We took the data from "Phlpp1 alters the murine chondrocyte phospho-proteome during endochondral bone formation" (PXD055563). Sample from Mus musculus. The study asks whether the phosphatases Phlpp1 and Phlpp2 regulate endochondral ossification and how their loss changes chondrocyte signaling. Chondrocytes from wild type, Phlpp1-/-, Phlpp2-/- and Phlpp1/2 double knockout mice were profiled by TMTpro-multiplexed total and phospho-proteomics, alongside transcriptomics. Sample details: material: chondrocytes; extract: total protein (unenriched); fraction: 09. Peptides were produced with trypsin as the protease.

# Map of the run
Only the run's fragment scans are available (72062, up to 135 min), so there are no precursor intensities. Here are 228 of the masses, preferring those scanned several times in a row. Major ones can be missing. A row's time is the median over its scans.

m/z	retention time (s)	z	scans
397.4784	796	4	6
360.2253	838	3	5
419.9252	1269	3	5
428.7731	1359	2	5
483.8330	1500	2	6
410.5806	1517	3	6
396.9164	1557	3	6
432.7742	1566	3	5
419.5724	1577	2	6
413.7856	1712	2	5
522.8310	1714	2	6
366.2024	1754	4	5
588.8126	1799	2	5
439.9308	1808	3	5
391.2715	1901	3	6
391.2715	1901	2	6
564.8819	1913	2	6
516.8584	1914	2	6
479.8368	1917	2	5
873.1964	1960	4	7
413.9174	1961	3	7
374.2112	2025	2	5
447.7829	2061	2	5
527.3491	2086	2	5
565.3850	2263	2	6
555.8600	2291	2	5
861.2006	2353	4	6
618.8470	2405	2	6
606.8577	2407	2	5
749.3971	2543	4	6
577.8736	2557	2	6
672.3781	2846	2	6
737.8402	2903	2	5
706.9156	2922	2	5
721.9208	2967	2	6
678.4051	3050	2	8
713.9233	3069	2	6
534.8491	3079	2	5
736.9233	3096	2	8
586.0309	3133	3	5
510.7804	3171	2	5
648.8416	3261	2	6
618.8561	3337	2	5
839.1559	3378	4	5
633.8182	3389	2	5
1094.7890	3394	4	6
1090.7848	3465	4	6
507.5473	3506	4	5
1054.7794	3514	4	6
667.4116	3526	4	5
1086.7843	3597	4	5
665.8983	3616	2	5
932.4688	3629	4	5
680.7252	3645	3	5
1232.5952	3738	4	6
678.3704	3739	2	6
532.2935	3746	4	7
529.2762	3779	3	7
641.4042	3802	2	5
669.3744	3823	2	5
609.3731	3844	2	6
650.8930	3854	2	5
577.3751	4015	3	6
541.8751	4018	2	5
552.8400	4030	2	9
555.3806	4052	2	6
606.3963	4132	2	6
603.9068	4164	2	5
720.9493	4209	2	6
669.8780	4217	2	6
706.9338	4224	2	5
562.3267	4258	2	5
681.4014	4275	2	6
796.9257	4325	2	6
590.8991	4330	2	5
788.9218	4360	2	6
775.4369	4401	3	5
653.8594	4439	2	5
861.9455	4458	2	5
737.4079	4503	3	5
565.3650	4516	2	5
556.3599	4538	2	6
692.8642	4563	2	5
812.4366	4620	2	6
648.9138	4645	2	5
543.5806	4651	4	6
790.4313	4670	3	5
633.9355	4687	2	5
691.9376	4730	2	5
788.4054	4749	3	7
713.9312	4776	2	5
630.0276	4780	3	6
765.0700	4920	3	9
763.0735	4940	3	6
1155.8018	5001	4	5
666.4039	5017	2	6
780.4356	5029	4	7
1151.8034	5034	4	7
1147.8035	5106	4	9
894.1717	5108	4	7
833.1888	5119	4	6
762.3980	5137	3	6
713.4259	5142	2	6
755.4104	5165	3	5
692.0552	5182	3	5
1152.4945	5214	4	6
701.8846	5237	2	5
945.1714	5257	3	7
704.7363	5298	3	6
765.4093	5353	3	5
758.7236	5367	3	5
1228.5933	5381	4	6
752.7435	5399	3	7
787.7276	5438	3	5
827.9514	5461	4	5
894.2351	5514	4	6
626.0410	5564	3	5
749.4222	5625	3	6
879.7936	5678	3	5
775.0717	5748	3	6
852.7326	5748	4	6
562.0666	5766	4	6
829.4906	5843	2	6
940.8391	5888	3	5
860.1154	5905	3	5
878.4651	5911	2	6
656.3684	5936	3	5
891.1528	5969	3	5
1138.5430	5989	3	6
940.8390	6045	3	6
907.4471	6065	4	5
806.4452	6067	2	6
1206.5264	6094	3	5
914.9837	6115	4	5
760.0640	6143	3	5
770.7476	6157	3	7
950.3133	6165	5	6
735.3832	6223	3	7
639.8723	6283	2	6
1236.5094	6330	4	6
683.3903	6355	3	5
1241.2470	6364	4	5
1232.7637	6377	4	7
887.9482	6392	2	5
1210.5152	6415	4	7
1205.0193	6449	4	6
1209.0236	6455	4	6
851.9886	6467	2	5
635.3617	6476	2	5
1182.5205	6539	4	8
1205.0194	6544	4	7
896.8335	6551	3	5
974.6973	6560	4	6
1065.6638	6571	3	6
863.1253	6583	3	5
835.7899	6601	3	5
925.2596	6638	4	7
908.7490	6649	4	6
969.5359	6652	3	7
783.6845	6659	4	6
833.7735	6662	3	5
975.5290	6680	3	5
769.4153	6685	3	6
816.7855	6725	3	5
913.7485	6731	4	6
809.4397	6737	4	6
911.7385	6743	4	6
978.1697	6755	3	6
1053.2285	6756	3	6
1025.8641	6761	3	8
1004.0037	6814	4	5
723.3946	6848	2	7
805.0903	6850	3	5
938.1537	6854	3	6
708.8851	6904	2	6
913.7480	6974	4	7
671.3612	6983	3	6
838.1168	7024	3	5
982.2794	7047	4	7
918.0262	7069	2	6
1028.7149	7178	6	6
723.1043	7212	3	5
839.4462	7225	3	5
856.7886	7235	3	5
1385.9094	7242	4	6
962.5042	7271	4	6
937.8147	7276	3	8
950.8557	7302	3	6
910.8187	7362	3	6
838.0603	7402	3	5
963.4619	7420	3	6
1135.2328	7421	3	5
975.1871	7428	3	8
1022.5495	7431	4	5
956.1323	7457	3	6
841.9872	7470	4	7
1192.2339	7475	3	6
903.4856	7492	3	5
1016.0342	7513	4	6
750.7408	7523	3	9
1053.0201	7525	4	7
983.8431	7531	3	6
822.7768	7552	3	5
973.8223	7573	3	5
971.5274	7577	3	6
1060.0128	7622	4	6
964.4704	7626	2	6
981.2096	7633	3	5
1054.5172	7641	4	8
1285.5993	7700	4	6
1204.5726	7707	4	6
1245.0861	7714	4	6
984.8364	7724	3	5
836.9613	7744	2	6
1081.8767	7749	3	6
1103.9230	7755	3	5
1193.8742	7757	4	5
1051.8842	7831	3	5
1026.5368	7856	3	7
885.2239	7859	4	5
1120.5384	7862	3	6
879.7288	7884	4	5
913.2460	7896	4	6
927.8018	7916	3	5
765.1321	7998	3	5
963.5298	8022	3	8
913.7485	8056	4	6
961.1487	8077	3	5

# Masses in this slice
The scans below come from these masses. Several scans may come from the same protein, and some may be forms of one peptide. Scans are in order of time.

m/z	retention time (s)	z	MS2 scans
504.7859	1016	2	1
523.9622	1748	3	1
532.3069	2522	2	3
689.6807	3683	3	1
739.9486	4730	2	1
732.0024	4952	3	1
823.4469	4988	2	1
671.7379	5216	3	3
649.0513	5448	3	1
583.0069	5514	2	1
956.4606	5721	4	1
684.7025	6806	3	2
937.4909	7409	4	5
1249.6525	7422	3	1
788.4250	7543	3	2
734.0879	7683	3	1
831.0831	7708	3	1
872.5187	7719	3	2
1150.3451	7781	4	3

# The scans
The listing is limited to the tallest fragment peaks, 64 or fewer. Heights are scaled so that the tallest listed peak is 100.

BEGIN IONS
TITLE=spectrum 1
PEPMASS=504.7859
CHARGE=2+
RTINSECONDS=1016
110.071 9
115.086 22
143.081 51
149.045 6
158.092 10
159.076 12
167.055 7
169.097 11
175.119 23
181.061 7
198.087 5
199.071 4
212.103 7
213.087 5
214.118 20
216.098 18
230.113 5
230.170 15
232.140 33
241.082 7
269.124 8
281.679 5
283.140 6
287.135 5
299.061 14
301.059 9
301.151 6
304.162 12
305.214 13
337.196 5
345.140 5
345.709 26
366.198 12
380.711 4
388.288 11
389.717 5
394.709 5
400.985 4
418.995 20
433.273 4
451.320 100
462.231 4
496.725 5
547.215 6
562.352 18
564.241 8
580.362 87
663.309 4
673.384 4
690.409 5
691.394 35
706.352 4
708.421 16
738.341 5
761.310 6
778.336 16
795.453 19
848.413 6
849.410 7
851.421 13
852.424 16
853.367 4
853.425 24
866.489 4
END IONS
Sequence: AAASQEK[+304.2071] (98%)
Source protein: STE20/SPS1-related proline-alanine-rich protein kinase (Stk39, Q9Z1W9)
Peak identities: 451.320 = y1 | 580.362 = y2 | 708.421 = y3 | 795.453 = y4 | 866.489 = y5 | 143.081 = b2 | 214.118 = b3 | 301.151 = b4 | 562.352 = y2-H2O | 690.409 = y3-H2O | 691.394 = y3-NH3 | 389.717 = y4-NH3 2+ | 283.140 = b4-H2O | 115.086 = a2 | 159.076 = AS internal | 198.087 = SQ-H2O internal | 212.103 = AAS-H2O internal | 216.098 = SQ internal | 230.113 = AAS internal | 269.124 = ASQ-H2O internal | 287.135 = ASQ internal | 345.140 = SQE internal | 305.214 = intact tag

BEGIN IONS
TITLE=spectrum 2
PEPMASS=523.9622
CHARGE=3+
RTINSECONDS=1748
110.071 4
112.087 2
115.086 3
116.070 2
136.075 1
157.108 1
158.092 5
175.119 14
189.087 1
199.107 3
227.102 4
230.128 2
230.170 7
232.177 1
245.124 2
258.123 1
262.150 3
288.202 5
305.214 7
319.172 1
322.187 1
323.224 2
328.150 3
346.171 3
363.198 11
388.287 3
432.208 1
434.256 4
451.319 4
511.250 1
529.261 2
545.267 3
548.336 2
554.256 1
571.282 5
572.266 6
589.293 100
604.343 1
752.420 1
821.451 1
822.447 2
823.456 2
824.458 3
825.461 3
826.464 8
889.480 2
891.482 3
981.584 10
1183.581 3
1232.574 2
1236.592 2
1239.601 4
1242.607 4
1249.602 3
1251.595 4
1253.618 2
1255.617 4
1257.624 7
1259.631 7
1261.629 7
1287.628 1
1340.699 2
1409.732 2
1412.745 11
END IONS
Sequence: [+304.2071]-EK[+304.2071]DPETSR (99%)
Source protein: UPF3 regulator of nonsense transcripts homolog A (Yeast) (Upf3a, Q3ULJ3)
Peak identities: 175.119 = y1 | 262.150 = y2 | 363.198 = y3 | 589.293 = y5 | 434.256 = b1 | 981.584 = b3 | 604.343 = b5 2+ | 157.108 = y1-H2O | 158.092 = y1-NH3 | 245.124 = y2-NH3 | 346.171 = y3-NH3 | 571.282 = y5-H2O | 572.266 = y5-NH3 | 189.087 = TS internal | 199.107 = PE-CO internal | 227.102 = PE internal | 328.150 = PET internal | 548.336 = K[+304.2071]D internal | 112.087 = R-NH3 immonium | 305.214 = intact tag

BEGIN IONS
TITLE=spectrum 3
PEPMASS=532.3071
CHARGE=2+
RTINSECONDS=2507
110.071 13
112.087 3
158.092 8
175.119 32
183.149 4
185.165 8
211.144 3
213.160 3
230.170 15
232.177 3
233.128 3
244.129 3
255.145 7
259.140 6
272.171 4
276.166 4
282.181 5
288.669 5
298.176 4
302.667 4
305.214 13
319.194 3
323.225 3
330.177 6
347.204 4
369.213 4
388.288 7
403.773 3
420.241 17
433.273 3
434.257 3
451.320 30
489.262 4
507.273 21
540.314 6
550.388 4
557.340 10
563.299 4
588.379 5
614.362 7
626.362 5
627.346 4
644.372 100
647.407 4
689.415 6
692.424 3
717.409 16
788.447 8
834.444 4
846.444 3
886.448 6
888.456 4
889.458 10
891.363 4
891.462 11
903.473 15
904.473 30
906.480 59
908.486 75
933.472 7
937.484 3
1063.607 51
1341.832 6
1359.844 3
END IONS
Sequence: [+304.2071]-DSPLATR (99%)
Source protein: Ubiquitin conjugation factor E4 B (Ube4b, Q9ES00)
Peak identities: 175.119 = y1 | 276.166 = y2 | 347.204 = y3 | 557.340 = y5 | 644.372 = y6 | 420.241 = b1 | 507.273 = b2 | 717.409 = b4 | 788.447 = b5 | 158.092 = y1-NH3 | 259.140 = y2-NH3 | 330.177 = y3-NH3 | 540.314 = y5-NH3 | 626.362 = y6-H2O | 627.346 = y6-NH3 | 489.262 = b2-H2O | 689.415 = a4 | 1063.607 = precursor | 282.181 = PLA internal | 298.176 = SPL internal | 369.213 = SPLA internal | 112.087 = R-NH3 immonium | 305.214 = intact tag

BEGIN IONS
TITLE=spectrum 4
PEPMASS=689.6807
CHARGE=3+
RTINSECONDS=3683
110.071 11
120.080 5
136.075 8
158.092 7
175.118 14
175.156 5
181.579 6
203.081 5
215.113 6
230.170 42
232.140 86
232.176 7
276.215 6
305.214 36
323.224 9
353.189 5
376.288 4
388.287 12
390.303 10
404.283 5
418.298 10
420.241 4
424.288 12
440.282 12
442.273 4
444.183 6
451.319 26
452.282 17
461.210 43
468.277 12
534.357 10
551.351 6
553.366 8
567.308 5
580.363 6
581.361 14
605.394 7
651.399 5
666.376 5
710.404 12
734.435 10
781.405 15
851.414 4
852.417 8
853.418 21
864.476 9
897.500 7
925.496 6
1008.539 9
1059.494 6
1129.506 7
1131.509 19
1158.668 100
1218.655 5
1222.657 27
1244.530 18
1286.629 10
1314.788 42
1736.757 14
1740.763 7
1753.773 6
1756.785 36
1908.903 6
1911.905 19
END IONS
Sequence: [+304.2071]-FVN[+0.9840]DYDK[+304.2071]DNDGR (99%)
Source protein: Reticulocalbin-2 (Rcn2, Q8BP92)
Peak identities: 175.118 = y1 | 232.140 = y2 | 461.210 = y4 | 1008.539 = y6 | 1286.629 = y8 | 452.282 = b1 | 551.351 = b2 | 666.376 = b3 | 781.405 = b4 | 1059.494 = b6 | 158.092 = y1-NH3 | 215.113 = y2-NH3 | 444.183 = y4-NH3 | 852.417 = b9-NH3 2+ | 424.288 = a1 | 120.080 = F immonium | 136.075 = Y immonium | 305.214 = intact tag

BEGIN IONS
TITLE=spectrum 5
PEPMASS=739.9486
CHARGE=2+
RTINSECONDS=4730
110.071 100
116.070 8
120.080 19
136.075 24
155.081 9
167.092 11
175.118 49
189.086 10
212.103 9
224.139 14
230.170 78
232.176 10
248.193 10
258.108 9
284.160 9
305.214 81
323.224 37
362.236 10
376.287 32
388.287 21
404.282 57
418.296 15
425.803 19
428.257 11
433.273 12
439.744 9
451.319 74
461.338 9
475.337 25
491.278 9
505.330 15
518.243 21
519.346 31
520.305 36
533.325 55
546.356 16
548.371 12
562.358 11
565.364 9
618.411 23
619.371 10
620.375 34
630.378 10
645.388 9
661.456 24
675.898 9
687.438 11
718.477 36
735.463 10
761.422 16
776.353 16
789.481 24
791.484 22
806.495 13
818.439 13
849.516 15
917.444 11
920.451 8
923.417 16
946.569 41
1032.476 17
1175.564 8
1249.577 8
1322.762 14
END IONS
Sequence: [+304.2071]-VEPMGPLK[+304.2071] (99%)
Source protein: Semaphorin-7A (Sema7a, Q9QUR8)
Peak identities: 451.319 = y1 | 661.456 = y3 | 718.477 = y4 | 849.516 = y5 | 946.569 = y6 | 404.282 = b1 | 533.325 = b2 | 630.378 = b3 | 761.422 = b4 | 818.439 = b5 | 376.287 = a1 | 505.330 = a2 | 305.214 = intact tag

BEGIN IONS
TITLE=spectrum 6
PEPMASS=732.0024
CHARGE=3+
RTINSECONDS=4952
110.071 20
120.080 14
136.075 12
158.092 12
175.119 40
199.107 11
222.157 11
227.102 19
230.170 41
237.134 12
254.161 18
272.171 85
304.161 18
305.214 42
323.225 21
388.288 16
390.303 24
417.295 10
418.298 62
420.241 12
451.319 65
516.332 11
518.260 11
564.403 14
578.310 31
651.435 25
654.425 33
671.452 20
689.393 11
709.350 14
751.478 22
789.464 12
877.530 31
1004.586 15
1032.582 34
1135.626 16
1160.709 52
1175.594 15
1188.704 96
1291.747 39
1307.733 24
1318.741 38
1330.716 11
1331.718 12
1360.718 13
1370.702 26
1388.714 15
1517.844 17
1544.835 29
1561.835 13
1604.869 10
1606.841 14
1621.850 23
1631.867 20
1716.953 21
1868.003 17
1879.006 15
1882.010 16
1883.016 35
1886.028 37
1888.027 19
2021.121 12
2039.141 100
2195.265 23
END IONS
Sequence: [+304.2071]-DASMQDSDTFEIYDPR (90%)
Source protein: Spliceosome-associated protein CWC27 homolog (Cwc27, Q3TKY6)
Peak identities: 175.119 = y1 | 272.171 = y2 | 420.241 = b1 | 578.310 = b3 | 709.350 = b4 | 158.092 = y1-NH3 | 254.161 = y2-H2O | 120.080 = F immonium | 136.075 = Y immonium | 305.214 = intact tag
Likely co-fragmented peptide: [+304.2071]-LPRPPPPEMPESLK[+304.2071], charge 3, m/z 732.76; its peaks: 451.319 = y1 | 564.403 = y2 | 651.435 = y3 | 671.452 = b3 | 877.530 = y5 | 1188.704 = b8 | 1331.718 = y9

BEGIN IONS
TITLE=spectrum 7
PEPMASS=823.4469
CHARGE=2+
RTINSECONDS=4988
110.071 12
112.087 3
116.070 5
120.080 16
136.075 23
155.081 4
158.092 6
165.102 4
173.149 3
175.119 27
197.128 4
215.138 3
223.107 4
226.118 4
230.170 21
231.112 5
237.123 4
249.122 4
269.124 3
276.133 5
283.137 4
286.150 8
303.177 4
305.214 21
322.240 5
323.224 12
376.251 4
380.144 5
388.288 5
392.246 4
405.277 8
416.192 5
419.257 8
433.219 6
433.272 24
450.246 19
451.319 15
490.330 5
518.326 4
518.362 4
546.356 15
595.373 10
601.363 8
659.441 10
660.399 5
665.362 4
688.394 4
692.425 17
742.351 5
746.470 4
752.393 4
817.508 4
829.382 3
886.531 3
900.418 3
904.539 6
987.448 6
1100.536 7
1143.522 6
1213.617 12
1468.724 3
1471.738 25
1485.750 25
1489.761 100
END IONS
Sequence: [+304.2071]-QLLSASYEFQR (99%)
Source protein: m-AAA protease-interacting protein 1, mitochondrial (Maip1, Q8BHE8)
Peak identities: 175.119 = y1 | 303.177 = y2 | 450.246 = y3 | 742.351 = y5 | 829.382 = y6 | 900.418 = y7 | 987.448 = y8 | 1100.536 = y9 | 1213.617 = y10 | 433.272 = b1 | 546.356 = b2 | 659.441 = b3 | 746.470 = b4 | 817.508 = b5 | 904.539 = b6 | 158.092 = y1-NH3 | 286.150 = y2-NH3 | 433.219 = y3-NH3 | 886.531 = b6-H2O | 405.277 = a1 | 518.362 = a2 | 380.144 = SYE internal | 112.087 = R-NH3 immonium | 120.080 = F immonium | 136.075 = Y immonium | 305.214 = intact tag

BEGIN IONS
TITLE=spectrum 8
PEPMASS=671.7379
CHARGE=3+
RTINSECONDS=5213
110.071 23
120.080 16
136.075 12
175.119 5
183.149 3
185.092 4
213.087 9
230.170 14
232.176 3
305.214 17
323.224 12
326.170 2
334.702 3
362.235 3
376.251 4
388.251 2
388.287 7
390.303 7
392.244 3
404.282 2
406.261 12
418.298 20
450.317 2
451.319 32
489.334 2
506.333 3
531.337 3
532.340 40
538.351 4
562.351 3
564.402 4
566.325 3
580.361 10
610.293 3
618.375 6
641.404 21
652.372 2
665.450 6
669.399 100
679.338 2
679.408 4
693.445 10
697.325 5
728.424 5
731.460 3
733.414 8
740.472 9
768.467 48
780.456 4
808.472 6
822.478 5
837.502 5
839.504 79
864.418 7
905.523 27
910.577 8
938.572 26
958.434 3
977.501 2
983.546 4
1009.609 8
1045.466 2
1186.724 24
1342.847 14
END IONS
Sequence: [+304.2071]-LNHVAVAVPDLEK[+304.2071] (99%)
Source protein: Methylmalonyl-CoA epimerase, mitochondrial (Mcee, Q9D1I5)
Peak identities: 451.319 = y1 | 580.361 = y2 | 693.445 = y3 | 808.472 = y4 | 905.523 = y5 | 418.298 = b1 | 532.340 = b2 | 669.399 = b3 | 768.467 = b4 | 839.504 = b5 | 938.572 = b6 | 1009.609 = b7 | 562.351 = y2-H2O | 652.372 = b3-NH3 | 822.478 = b5-NH3 | 390.303 = a1 | 641.404 = a3 | 740.472 = a4 | 910.577 = a6 | 185.092 = PD-CO internal | 213.087 = PD internal | 326.170 = PDL internal | 110.071 = H immonium | 305.214 = intact tag

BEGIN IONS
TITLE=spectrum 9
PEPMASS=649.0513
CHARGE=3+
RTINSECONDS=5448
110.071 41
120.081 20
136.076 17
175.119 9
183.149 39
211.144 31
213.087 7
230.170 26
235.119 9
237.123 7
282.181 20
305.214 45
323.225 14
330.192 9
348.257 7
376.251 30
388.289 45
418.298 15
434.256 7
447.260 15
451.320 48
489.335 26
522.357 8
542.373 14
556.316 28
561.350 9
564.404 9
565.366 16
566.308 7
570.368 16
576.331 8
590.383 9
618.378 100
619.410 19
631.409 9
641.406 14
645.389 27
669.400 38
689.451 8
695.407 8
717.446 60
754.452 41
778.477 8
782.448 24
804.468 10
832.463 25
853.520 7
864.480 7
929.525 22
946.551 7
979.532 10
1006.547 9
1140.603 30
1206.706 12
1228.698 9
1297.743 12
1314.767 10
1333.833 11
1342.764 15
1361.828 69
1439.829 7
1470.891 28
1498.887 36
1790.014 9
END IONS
Sequence: [+304.2071]-ALEVPDK[+304.2071]HPLAF (99%)
Source protein: Large ribosomal subunit protein uL30-like 1 (Rpl7l1, Q9D8M4)
Peak identities: 237.123 = y2 | 447.260 = y4 | 1228.698 = y8 | 376.251 = b1 | 489.335 = b2 | 618.378 = b3 | 717.446 = b4 | 929.525 = b6 | 1361.828 = b7 | 1498.887 = b8 | 348.257 = a1 | 590.383 = a3 | 689.451 = a4 | 1333.833 = a7 | 1470.891 = a8 | 282.181 = PLA internal | 645.389 = PDK[+304.2071] internal | 782.448 = PDK[+304.2071]H internal | 110.071 = H immonium | 120.081 = F immonium | 305.214 = intact tag

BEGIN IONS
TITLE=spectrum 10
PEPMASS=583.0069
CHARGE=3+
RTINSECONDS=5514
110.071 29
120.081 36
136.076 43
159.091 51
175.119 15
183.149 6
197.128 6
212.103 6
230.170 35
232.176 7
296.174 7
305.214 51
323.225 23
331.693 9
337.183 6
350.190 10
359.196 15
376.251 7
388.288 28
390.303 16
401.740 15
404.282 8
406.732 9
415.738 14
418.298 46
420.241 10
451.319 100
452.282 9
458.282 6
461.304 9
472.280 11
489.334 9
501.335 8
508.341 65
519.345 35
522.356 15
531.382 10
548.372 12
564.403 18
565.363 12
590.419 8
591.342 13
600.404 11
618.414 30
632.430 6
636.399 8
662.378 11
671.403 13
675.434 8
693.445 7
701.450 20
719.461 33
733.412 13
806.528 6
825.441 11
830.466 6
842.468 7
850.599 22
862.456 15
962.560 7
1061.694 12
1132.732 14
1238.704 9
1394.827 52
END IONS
Sequence: [+304.2071]-ITVTWGNYGK[+304.2071] (99%)
Source protein: E3 SUMO-protein ligase PIAS4 (Pias4, Q9JM05)
Peak identities: 451.319 = y1 | 508.341 = y2 | 671.403 = y3 | 842.468 = y5 | 418.298 = b1 | 519.345 = b2 | 618.414 = b3 | 719.461 = b4 | 962.560 = b6 | 825.441 = y5-NH3 | 501.335 = b2-H2O | 600.404 = b3-H2O | 701.450 = b4-H2O | 390.303 = a1 | 590.419 = a3 | 136.076 = Y immonium | 159.091 = W immonium | 305.214 = intact tag

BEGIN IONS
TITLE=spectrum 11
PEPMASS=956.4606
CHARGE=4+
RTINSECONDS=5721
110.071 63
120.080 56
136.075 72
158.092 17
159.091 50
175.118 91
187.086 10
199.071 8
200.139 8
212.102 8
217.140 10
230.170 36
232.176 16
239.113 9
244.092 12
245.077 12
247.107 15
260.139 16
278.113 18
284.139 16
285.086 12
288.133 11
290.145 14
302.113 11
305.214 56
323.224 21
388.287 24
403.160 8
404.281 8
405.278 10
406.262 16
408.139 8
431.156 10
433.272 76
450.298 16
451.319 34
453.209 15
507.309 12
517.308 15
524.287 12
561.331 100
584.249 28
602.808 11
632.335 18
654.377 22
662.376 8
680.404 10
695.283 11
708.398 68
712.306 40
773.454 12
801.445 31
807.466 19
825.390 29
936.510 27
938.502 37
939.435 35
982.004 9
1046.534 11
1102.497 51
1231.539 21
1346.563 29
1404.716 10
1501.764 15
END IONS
Sequence: [+304.2071]-QQFVEYDK[+304.2071]NSDGAVTWDEYNIQMYDR (99%)
Source protein: Reticulocalbin-2 (Rcn2, Q8BP92)
Peak identities: 175.118 = y1 | 290.145 = y2 | 453.209 = y3 | 584.249 = y4 | 712.306 = y5 | 825.390 = y6 | 939.435 = y7 | 1102.497 = y8 | 1231.539 = y9 | 1346.563 = y10 | 433.272 = b1 | 561.331 = b2 | 708.398 = b3 | 807.466 = b4 | 936.510 = b5 | 982.004 = b11 2+ | 158.092 = y1-NH3 | 695.283 = y5-NH3 | 405.278 = a1 | 680.404 = a3 | 244.092 = DGA internal | 245.077 = DE internal | 260.139 = TW-CO internal | 278.113 = YN internal | 288.133 = TW internal | 302.113 = WD internal | 403.160 = TWD internal | 408.139 = EYD internal | 431.156 = WDE internal | 662.376 = DK[+304.2071]N internal | 120.080 = F immonium | 136.075 = Y immonium | 159.091 = W immonium | 305.214 = intact tag

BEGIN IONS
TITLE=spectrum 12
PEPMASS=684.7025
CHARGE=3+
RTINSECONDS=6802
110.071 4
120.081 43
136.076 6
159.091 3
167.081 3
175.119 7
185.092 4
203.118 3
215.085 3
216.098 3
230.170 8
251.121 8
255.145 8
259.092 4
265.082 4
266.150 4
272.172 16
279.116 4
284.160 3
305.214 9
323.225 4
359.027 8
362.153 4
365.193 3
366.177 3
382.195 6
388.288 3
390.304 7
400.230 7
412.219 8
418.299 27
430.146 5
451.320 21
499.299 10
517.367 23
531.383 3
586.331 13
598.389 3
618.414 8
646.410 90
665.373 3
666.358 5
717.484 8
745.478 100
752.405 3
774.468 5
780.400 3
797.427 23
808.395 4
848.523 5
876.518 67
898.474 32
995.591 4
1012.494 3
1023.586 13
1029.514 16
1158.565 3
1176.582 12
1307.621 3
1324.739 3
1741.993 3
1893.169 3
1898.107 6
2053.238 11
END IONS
Sequence: [+304.2071]-LVEVMFMTNPSVQPR (99%)
Source protein: Ubiquitin conjugation factor E4 B (Ube4b, Q9ES00)
Peak identities: 175.119 = y1 | 272.172 = y2 | 400.230 = y3 | 499.299 = y4 | 586.331 = y5 | 797.427 = y7 | 898.474 = y8 | 1029.514 = y9 | 1176.582 = y10 | 1307.621 = y11 | 418.299 = b1 | 517.367 = b2 | 646.410 = b3 | 745.478 = b4 | 876.518 = b5 | 1023.586 = b6 | 255.145 = y2-NH3 | 665.373 = y6-H2O | 666.358 = y6-NH3 | 780.400 = y7-NH3 | 1012.494 = y9-NH3 | 1158.565 = y10-H2O | 390.304 = a1 | 618.414 = a3 | 717.484 = a4 | 848.523 = a5 | 995.591 = a6 | 167.081 = PS-H2O internal | 185.092 = PS internal | 216.098 = TN internal | 251.121 = MF-CO internal | 266.150 = PSV-H2O internal | 279.116 = MF internal | 284.160 = PSV internal | 412.219 = PSVQ internal | 120.081 = F immonium | 305.214 = intact tag

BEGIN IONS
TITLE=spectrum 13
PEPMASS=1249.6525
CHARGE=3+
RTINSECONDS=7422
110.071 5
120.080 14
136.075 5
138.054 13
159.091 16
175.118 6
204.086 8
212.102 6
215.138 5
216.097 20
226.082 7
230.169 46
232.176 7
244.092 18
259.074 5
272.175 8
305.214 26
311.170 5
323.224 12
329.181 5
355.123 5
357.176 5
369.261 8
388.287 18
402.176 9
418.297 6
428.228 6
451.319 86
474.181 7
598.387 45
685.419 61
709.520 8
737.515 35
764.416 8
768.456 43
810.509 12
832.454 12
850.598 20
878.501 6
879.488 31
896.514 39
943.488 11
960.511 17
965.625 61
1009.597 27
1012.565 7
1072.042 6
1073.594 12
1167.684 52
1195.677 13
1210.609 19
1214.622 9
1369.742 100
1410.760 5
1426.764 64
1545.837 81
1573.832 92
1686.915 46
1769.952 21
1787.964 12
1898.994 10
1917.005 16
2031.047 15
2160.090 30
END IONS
Sequence: [+304.2071]-K[+304.2071]IDSDSDGFLTENELSQWIQM[+15.9949]SFK[+304.2071] (99%)
Source protein: Reticulocalbin-2 (Rcn2, Q8BP92)
Peak identities: 451.319 = y1 | 598.387 = y2 | 685.419 = y3 | 832.454 = y4 | 960.511 = y5 | 1073.594 = y6 | 737.515 = b1 | 369.261 = b1 2+ | 850.598 = b2 | 965.625 = b3 | 1167.684 = b5 | 1369.742 = b7 | 1426.764 = b8 | 1573.832 = b9 | 1686.915 = b10 | 1787.964 = b11 | 1917.005 = b12 | 2031.047 = b13 | 2160.090 = b14 | 768.456 = y4-CH4SO | 896.514 = y5-CH4SO | 943.488 = y5-NH3 | 1009.597 = y6-CH4SO | 1195.677 = y7-CH4SO | 1410.760 = y9-CH4SO | 1769.952 = b11-H2O | 1898.994 = b12-H2O | 1072.042 = b14-NH3 2+ | 709.520 = a1 | 1545.837 = a9 | 215.138 = LT internal | 216.097 = SQ internal | 226.082 = EN-H2O internal | 244.092 = EN internal | 311.170 = LSQ-H2O internal | 329.181 = LSQ internal | 357.176 = NEL internal | 402.176 = SQW internal | 428.228 = QWI internal | 474.181 = TENE internal | 120.080 = F immonium | 159.091 = W immonium | 305.214 = intact tag

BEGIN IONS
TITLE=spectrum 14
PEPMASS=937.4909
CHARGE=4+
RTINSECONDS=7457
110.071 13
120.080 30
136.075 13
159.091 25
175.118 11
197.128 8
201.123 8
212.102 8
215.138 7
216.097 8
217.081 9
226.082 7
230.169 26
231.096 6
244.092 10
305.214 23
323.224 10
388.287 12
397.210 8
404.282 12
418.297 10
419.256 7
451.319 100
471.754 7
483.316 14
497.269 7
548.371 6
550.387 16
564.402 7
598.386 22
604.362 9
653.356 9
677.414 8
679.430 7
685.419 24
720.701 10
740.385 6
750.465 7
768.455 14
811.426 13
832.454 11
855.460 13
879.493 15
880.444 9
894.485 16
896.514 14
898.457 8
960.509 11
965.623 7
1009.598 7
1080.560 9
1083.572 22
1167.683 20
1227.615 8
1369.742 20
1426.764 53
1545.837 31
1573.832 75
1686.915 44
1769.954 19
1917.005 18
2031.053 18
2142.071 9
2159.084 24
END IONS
Same neutral mass as scan 13, at another charge. Recurring here: that scan's b10, b12, b13, y1, y2, y3, y4 and y5.
Sequence: [+304.2071]-K[+304.2071]IDSDSDGFLTENELSQWIQM[+15.9949]SFK[+304.2071] (99%)
Source protein: Reticulocalbin-2 (Rcn2, Q8BP92)
Peak identities: 451.319 = y1 | 598.386 = y2 | 685.419 = y3 | 832.454 = y4 | 960.509 = y5 | 965.623 = b3 | 483.316 = b3 2+ | 1167.683 = b5 | 1369.742 = b7 | 1426.764 = b8 | 1573.832 = b9 | 1686.915 = b10 | 894.485 = b11 2+ | 1917.005 = b12 | 2031.053 = b13 | 768.455 = y4-CH4SO | 896.514 = y5-CH4SO | 471.754 = y5-H2O 2+ | 1009.598 = y6-CH4SO | 1769.954 = b11-H2O | 2142.071 = b14-H2O | 1545.837 = a9 | 197.128 = LT-H2O internal | 201.123 = LS internal | 215.138 = LT internal | 216.097 = SQ internal | 226.082 = EN-H2O internal | 231.096 = TE internal | 244.092 = EN internal | 120.080 = F immonium | 159.091 = W immonium | 305.214 = intact tag
Likely co-fragmented peptide: [+304.2071]-NYASASLSEFLSEEVEAEVK[+304.2071], charge 3, m/z 937.49; its peaks: 550.387 = y2 | 653.356 = b3 | 679.430 = y3 | 740.385 = b4 | 750.465 = y4 | 811.426 = b5 | 898.457 = b6 | 1227.615 = b9

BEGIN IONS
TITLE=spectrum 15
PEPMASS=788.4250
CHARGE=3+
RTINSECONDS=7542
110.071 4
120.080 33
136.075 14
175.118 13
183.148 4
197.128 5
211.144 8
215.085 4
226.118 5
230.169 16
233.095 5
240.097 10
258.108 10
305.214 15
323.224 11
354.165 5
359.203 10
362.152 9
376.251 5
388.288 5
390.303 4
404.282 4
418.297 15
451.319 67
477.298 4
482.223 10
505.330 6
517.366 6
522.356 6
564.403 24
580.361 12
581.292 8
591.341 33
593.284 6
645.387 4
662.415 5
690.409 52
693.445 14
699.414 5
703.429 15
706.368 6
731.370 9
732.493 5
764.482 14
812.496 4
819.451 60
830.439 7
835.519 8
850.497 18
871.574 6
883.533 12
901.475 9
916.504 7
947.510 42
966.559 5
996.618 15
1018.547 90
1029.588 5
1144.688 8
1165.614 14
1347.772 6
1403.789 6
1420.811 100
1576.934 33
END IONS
Sequence: [+304.2071]-ATNVEQAFMTMAAEIK[+304.2071] (99%)
Source protein: Ras-related protein Rab-1B (Rab1b, Q9D1G1)
Peak identities: 451.319 = y1 | 564.403 = y2 | 693.445 = y3 | 764.482 = y4 | 835.519 = y5 | 966.559 = y6 | 376.251 = b1 | 477.298 = b2 | 591.341 = b3 | 690.409 = b4 | 819.451 = b5 | 947.510 = b6 | 1018.547 = b7 | 1165.614 = b8 | 662.415 = a4 | 215.085 = MT-H2O internal | 233.095 = MT internal | 240.097 = EQ-H2O internal | 258.108 = EQ internal | 120.080 = F immonium | 305.214 = intact tag

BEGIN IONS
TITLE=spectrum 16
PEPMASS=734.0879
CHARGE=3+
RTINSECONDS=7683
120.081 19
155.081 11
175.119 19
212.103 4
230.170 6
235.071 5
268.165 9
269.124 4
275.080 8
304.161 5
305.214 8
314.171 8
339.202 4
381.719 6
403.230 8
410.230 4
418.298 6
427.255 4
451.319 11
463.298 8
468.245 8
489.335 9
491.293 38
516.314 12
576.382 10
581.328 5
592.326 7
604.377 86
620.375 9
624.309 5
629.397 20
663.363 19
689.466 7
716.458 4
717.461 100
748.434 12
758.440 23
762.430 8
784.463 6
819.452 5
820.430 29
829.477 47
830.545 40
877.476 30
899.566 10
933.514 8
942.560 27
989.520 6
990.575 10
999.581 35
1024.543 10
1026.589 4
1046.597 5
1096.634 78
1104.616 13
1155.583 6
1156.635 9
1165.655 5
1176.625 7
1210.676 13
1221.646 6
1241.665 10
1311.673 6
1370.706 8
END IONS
Sequence: [+304.2071]-WLLLC[+57.0215]NPGLAEIIVER (99%)
Source protein: Glycogen phosphorylase, brain form (Pygb, Q8CI94)
Peak identities: 175.119 = y1 | 304.161 = y2 | 403.230 = y3 | 516.314 = y4 | 629.397 = y5 | 758.440 = y6 | 829.477 = y7 | 942.560 = y8 | 999.581 = y9 | 1096.634 = y10 | 1210.676 = y11 | 1370.706 = y12 | 491.293 = b1 | 604.377 = b2 | 717.461 = b3 | 830.545 = b4 | 990.575 = b5 | 1104.616 = b6 | 1241.665 = b8-NH3 | 463.298 = a1 | 576.382 = a2 | 689.466 = a3 | 155.081 = PG internal | 212.103 = NP internal | 268.165 = PGL internal | 269.124 = NPG internal | 275.080 = C[+57.0215]N internal | 314.171 = LAE internal | 339.202 = PGLA internal | 427.255 = LAEI internal | 468.245 = PGLAE internal | 581.328 = PGLAEI internal | 305.214 = intact tag
Likely co-fragmented peptide: [+304.2071]-LAMQEFMILPVGASSFR, charge 3, m/z 734.40; its peaks: 489.335 = b2 | 620.375 = b3 | 624.309 = y6 | 748.434 = b4 | 820.430 = y8 | 877.476 = b5 | 933.514 = y9 | 1024.543 = b6 | 1046.597 = y10 | 1155.583 = b7

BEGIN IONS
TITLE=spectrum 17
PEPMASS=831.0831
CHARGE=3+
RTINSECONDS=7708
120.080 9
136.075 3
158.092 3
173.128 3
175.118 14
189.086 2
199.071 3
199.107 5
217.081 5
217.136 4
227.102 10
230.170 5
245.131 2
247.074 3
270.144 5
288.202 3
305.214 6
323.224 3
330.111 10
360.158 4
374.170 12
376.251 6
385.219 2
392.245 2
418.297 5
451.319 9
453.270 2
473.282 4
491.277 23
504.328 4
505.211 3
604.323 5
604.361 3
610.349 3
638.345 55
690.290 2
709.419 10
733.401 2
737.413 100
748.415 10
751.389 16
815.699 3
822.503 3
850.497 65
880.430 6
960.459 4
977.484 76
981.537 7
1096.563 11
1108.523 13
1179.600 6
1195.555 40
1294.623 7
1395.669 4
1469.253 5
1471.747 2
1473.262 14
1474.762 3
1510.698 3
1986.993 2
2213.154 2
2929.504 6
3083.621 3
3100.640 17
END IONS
Sequence: [+304.2071]-ADFVLMDTVSMPEFMANLR (99%)
Source protein: Unconventional myosin-Id (Myo1d, Q5SYD0)
Peak identities: 175.118 = y1 | 288.202 = y2 | 473.282 = y4 | 604.323 = y5 | 751.389 = y6 | 880.430 = y7 | 977.484 = y8 | 1108.523 = y9 | 1195.555 = y10 | 1294.623 = y11 | 1395.669 = y12 | 1510.698 = y13 | 376.251 = b1 | 491.277 = b2 | 638.345 = b3 | 737.413 = b4 | 850.497 = b5 | 981.537 = b6 | 1096.563 = b7 | 158.092 = y1-NH3 | 385.219 = y3-NH3 | 960.459 = y8-NH3 | 1179.600 = b8-H2O | 610.349 = a3 | 709.419 = a4 | 822.503 = a5 | 189.086 = DT-CO internal | 199.071 = DT-H2O internal | 199.107 = PE-CO internal | 217.081 = DT internal | 217.136 = LM-CO internal | 227.102 = PE internal | 245.131 = LM internal | 247.074 = MD internal | 360.158 = LMD internal | 374.170 = PEF internal | 505.211 = MPEF internal | 690.290 = PEFMAN internal | 120.080 = F immonium | 305.214 = intact tag

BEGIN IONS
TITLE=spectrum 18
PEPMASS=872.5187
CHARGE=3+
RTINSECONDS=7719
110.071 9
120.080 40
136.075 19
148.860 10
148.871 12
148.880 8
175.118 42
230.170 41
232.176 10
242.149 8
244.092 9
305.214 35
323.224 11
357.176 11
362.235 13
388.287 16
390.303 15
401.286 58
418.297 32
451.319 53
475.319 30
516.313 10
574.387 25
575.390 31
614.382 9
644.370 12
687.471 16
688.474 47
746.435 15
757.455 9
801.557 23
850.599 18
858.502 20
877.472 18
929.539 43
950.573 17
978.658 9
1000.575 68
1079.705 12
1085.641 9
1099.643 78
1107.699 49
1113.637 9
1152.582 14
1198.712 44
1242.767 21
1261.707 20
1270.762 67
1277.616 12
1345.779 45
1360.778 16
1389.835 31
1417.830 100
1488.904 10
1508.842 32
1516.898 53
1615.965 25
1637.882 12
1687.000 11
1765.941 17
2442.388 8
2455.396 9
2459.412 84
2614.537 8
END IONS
Sequence: [+304.2071]-LK[+304.2071]QEYFVVAATLQDIIR (99%)
Source protein: Glycogen phosphorylase, brain form (Pygb, Q8CI94) (or a close relative)
Peak identities: 175.118 = y1 | 401.286 = y3 | 516.313 = y4 | 644.370 = y5 | 757.455 = y6 | 858.502 = y7 | 929.539 = y8 | 1000.575 = y9 | 1099.643 = y10 | 1198.712 = y11 | 1345.779 = y12 | 1508.842 = y13 | 1637.882 = y14 | 1765.941 = y15 | 418.297 = b1 | 850.599 = b2 | 978.658 = b3 | 1107.699 = b4 | 1270.762 = b5 | 1417.830 = b6 | 1516.898 = b7 | 1615.965 = b8 | 1687.000 = b9 | 390.303 = a1 | 1079.705 = a4 | 1242.767 = a5 | 1389.835 = a6 | 1488.904 = a7 | 242.149 = LQ internal | 244.092 = QD internal | 357.176 = LQD internal | 120.080 = F immonium | 136.075 = Y immonium | 305.214 = intact tag

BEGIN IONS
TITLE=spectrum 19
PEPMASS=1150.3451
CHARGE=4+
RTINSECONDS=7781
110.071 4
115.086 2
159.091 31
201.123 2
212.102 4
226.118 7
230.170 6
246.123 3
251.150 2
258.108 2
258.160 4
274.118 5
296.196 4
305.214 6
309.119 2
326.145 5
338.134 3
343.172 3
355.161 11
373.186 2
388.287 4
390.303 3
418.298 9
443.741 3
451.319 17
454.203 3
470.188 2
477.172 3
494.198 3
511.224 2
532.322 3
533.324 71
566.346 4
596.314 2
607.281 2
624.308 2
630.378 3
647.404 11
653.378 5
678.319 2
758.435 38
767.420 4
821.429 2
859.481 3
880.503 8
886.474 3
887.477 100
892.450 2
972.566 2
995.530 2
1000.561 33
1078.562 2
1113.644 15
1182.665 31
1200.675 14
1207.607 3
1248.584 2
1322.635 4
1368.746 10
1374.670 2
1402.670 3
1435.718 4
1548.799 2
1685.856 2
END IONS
Sequence: [+304.2071]-LDPQELLSWVVPNNQGIAQEEALHLIDEM[+15.9949]DLNSDK[+304.2071] (90%)
Source protein: Reticulocalbin-2 (Rcn2, Q8BP92)
Peak identities: 451.319 = y1 | 566.346 = y2 | 653.378 = y3 | 767.420 = y4 | 880.503 = y5 | 995.530 = y6 | 418.298 = b1 | 533.324 = b2 | 630.378 = b3 | 758.435 = b4 | 887.477 = b5 | 1000.561 = b6 | 1113.644 = b7 | 1200.675 = b8 | 1078.562 = y7-CH4SO | 1207.607 = y8-CH4SO | 1322.635 = y9-CH4SO | 1435.718 = y10-CH4SO | 1548.799 = y11-CH4SO | 1685.856 = y12-CH4SO | 1182.665 = b8-H2O | 1368.746 = b9-H2O | 390.303 = a1 | 859.481 = a5 | 972.566 = a6 | 201.123 = LS internal | 212.102 = PN internal | 226.118 = PQ internal | 246.123 = SW-CO internal | 251.150 = LH internal | 258.108 = QE internal | 274.118 = SW internal | 296.196 = VVP internal | 326.145 = PNN internal | 355.161 = PQE internal | 373.186 = SWV internal | 454.203 = PNNQ internal | 470.188 = DPQE internal | 511.224 = PNNQG internal | 624.308 = PNNQGI internal | 110.071 = H immonium | 159.091 = W immonium | 305.214 = intact tag

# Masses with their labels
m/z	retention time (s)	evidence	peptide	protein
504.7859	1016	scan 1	AAASQEK[+304.2071]	Stk39
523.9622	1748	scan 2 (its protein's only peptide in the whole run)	[+304.2071]-EK[+304.2071]DPETSR	Upf3a (rests on one peptide)
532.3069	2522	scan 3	[+304.2071]-DSPLATR	Ube4b
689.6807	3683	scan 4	[+304.2071]-FVN[+0.9840]DYDK[+304.2071]DNDGR	Rcn2
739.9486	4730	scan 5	[+304.2071]-VEPMGPLK[+304.2071]	Sema7a
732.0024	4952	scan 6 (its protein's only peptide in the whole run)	[+304.2071]-DASMQDSDTFEIYDPR	Cwc27 (rests on one peptide)
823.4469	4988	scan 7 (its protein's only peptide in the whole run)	[+304.2071]-QLLSASYEFQR	Maip1 (rests on one peptide)
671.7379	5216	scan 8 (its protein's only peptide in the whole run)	[+304.2071]-LNHVAVAVPDLEK[+304.2071]	Mcee (rests on one peptide)
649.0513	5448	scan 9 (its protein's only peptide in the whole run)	[+304.2071]-ALEVPDK[+304.2071]HPLAF	Rpl7l1 (rests on one peptide)
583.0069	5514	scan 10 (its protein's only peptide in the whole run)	[+304.2071]-ITVTWGNYGK[+304.2071]	Pias4 (rests on one peptide)
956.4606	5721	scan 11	[+304.2071]-QQFVEYDK[+304.2071]NSDGAVTWDEYNIQMYDR	Rcn2
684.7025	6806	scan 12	[+304.2071]-LVEVMFMTNPSVQPR	Ube4b
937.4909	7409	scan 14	[+304.2071]-K[+304.2071]IDSDSDGFLTENELSQWIQM[+15.9949]SFK[+304.2071]	Rcn2
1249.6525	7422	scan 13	[+304.2071]-K[+304.2071]IDSDSDGFLTENELSQWIQM[+15.9949]SFK[+304.2071]	Rcn2
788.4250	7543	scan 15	[+304.2071]-ATNVEQAFMTMAAEIK[+304.2071]	Rab1b
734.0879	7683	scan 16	[+304.2071]-WLLLC[+57.0215]NPGLAEIIVER	Pygb
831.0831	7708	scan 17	[+304.2071]-ADFVLMDTVSMPEFMANLR	Myo1d
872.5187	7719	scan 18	[+304.2071]-LK[+304.2071]QEYFVVAATLQDIIR	Pygb (or a close relative)
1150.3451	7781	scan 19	[+304.2071]-LDPQELLSWVVPNNQGIAQEEALHLIDEM[+15.9949]DLNSDK[+304.2071]	Rcn2

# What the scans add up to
- Scans 3 and 12: 2 peptides of Ubiquitin conjugation factor E4 B (Ube4b, Q9ES00). These scans cover residues 673-679 and 805-819 of its 1173 residues.
- Scans 4, 11, 13, 14 and 19: 4 peptides of Reticulocalbin-2 (Rcn2, Q8BP92). These scans cover residues 75-98, 107-132 and 238-284 of its 320 residues.
- Scans 16 and 18: 2 peptides of Glycogen phosphorylase, brain form (Pygb, Q8CI94). These scans cover residues 294-310 and 492-507 of its 843 residues. 1 of the peptides could also come from a close relative.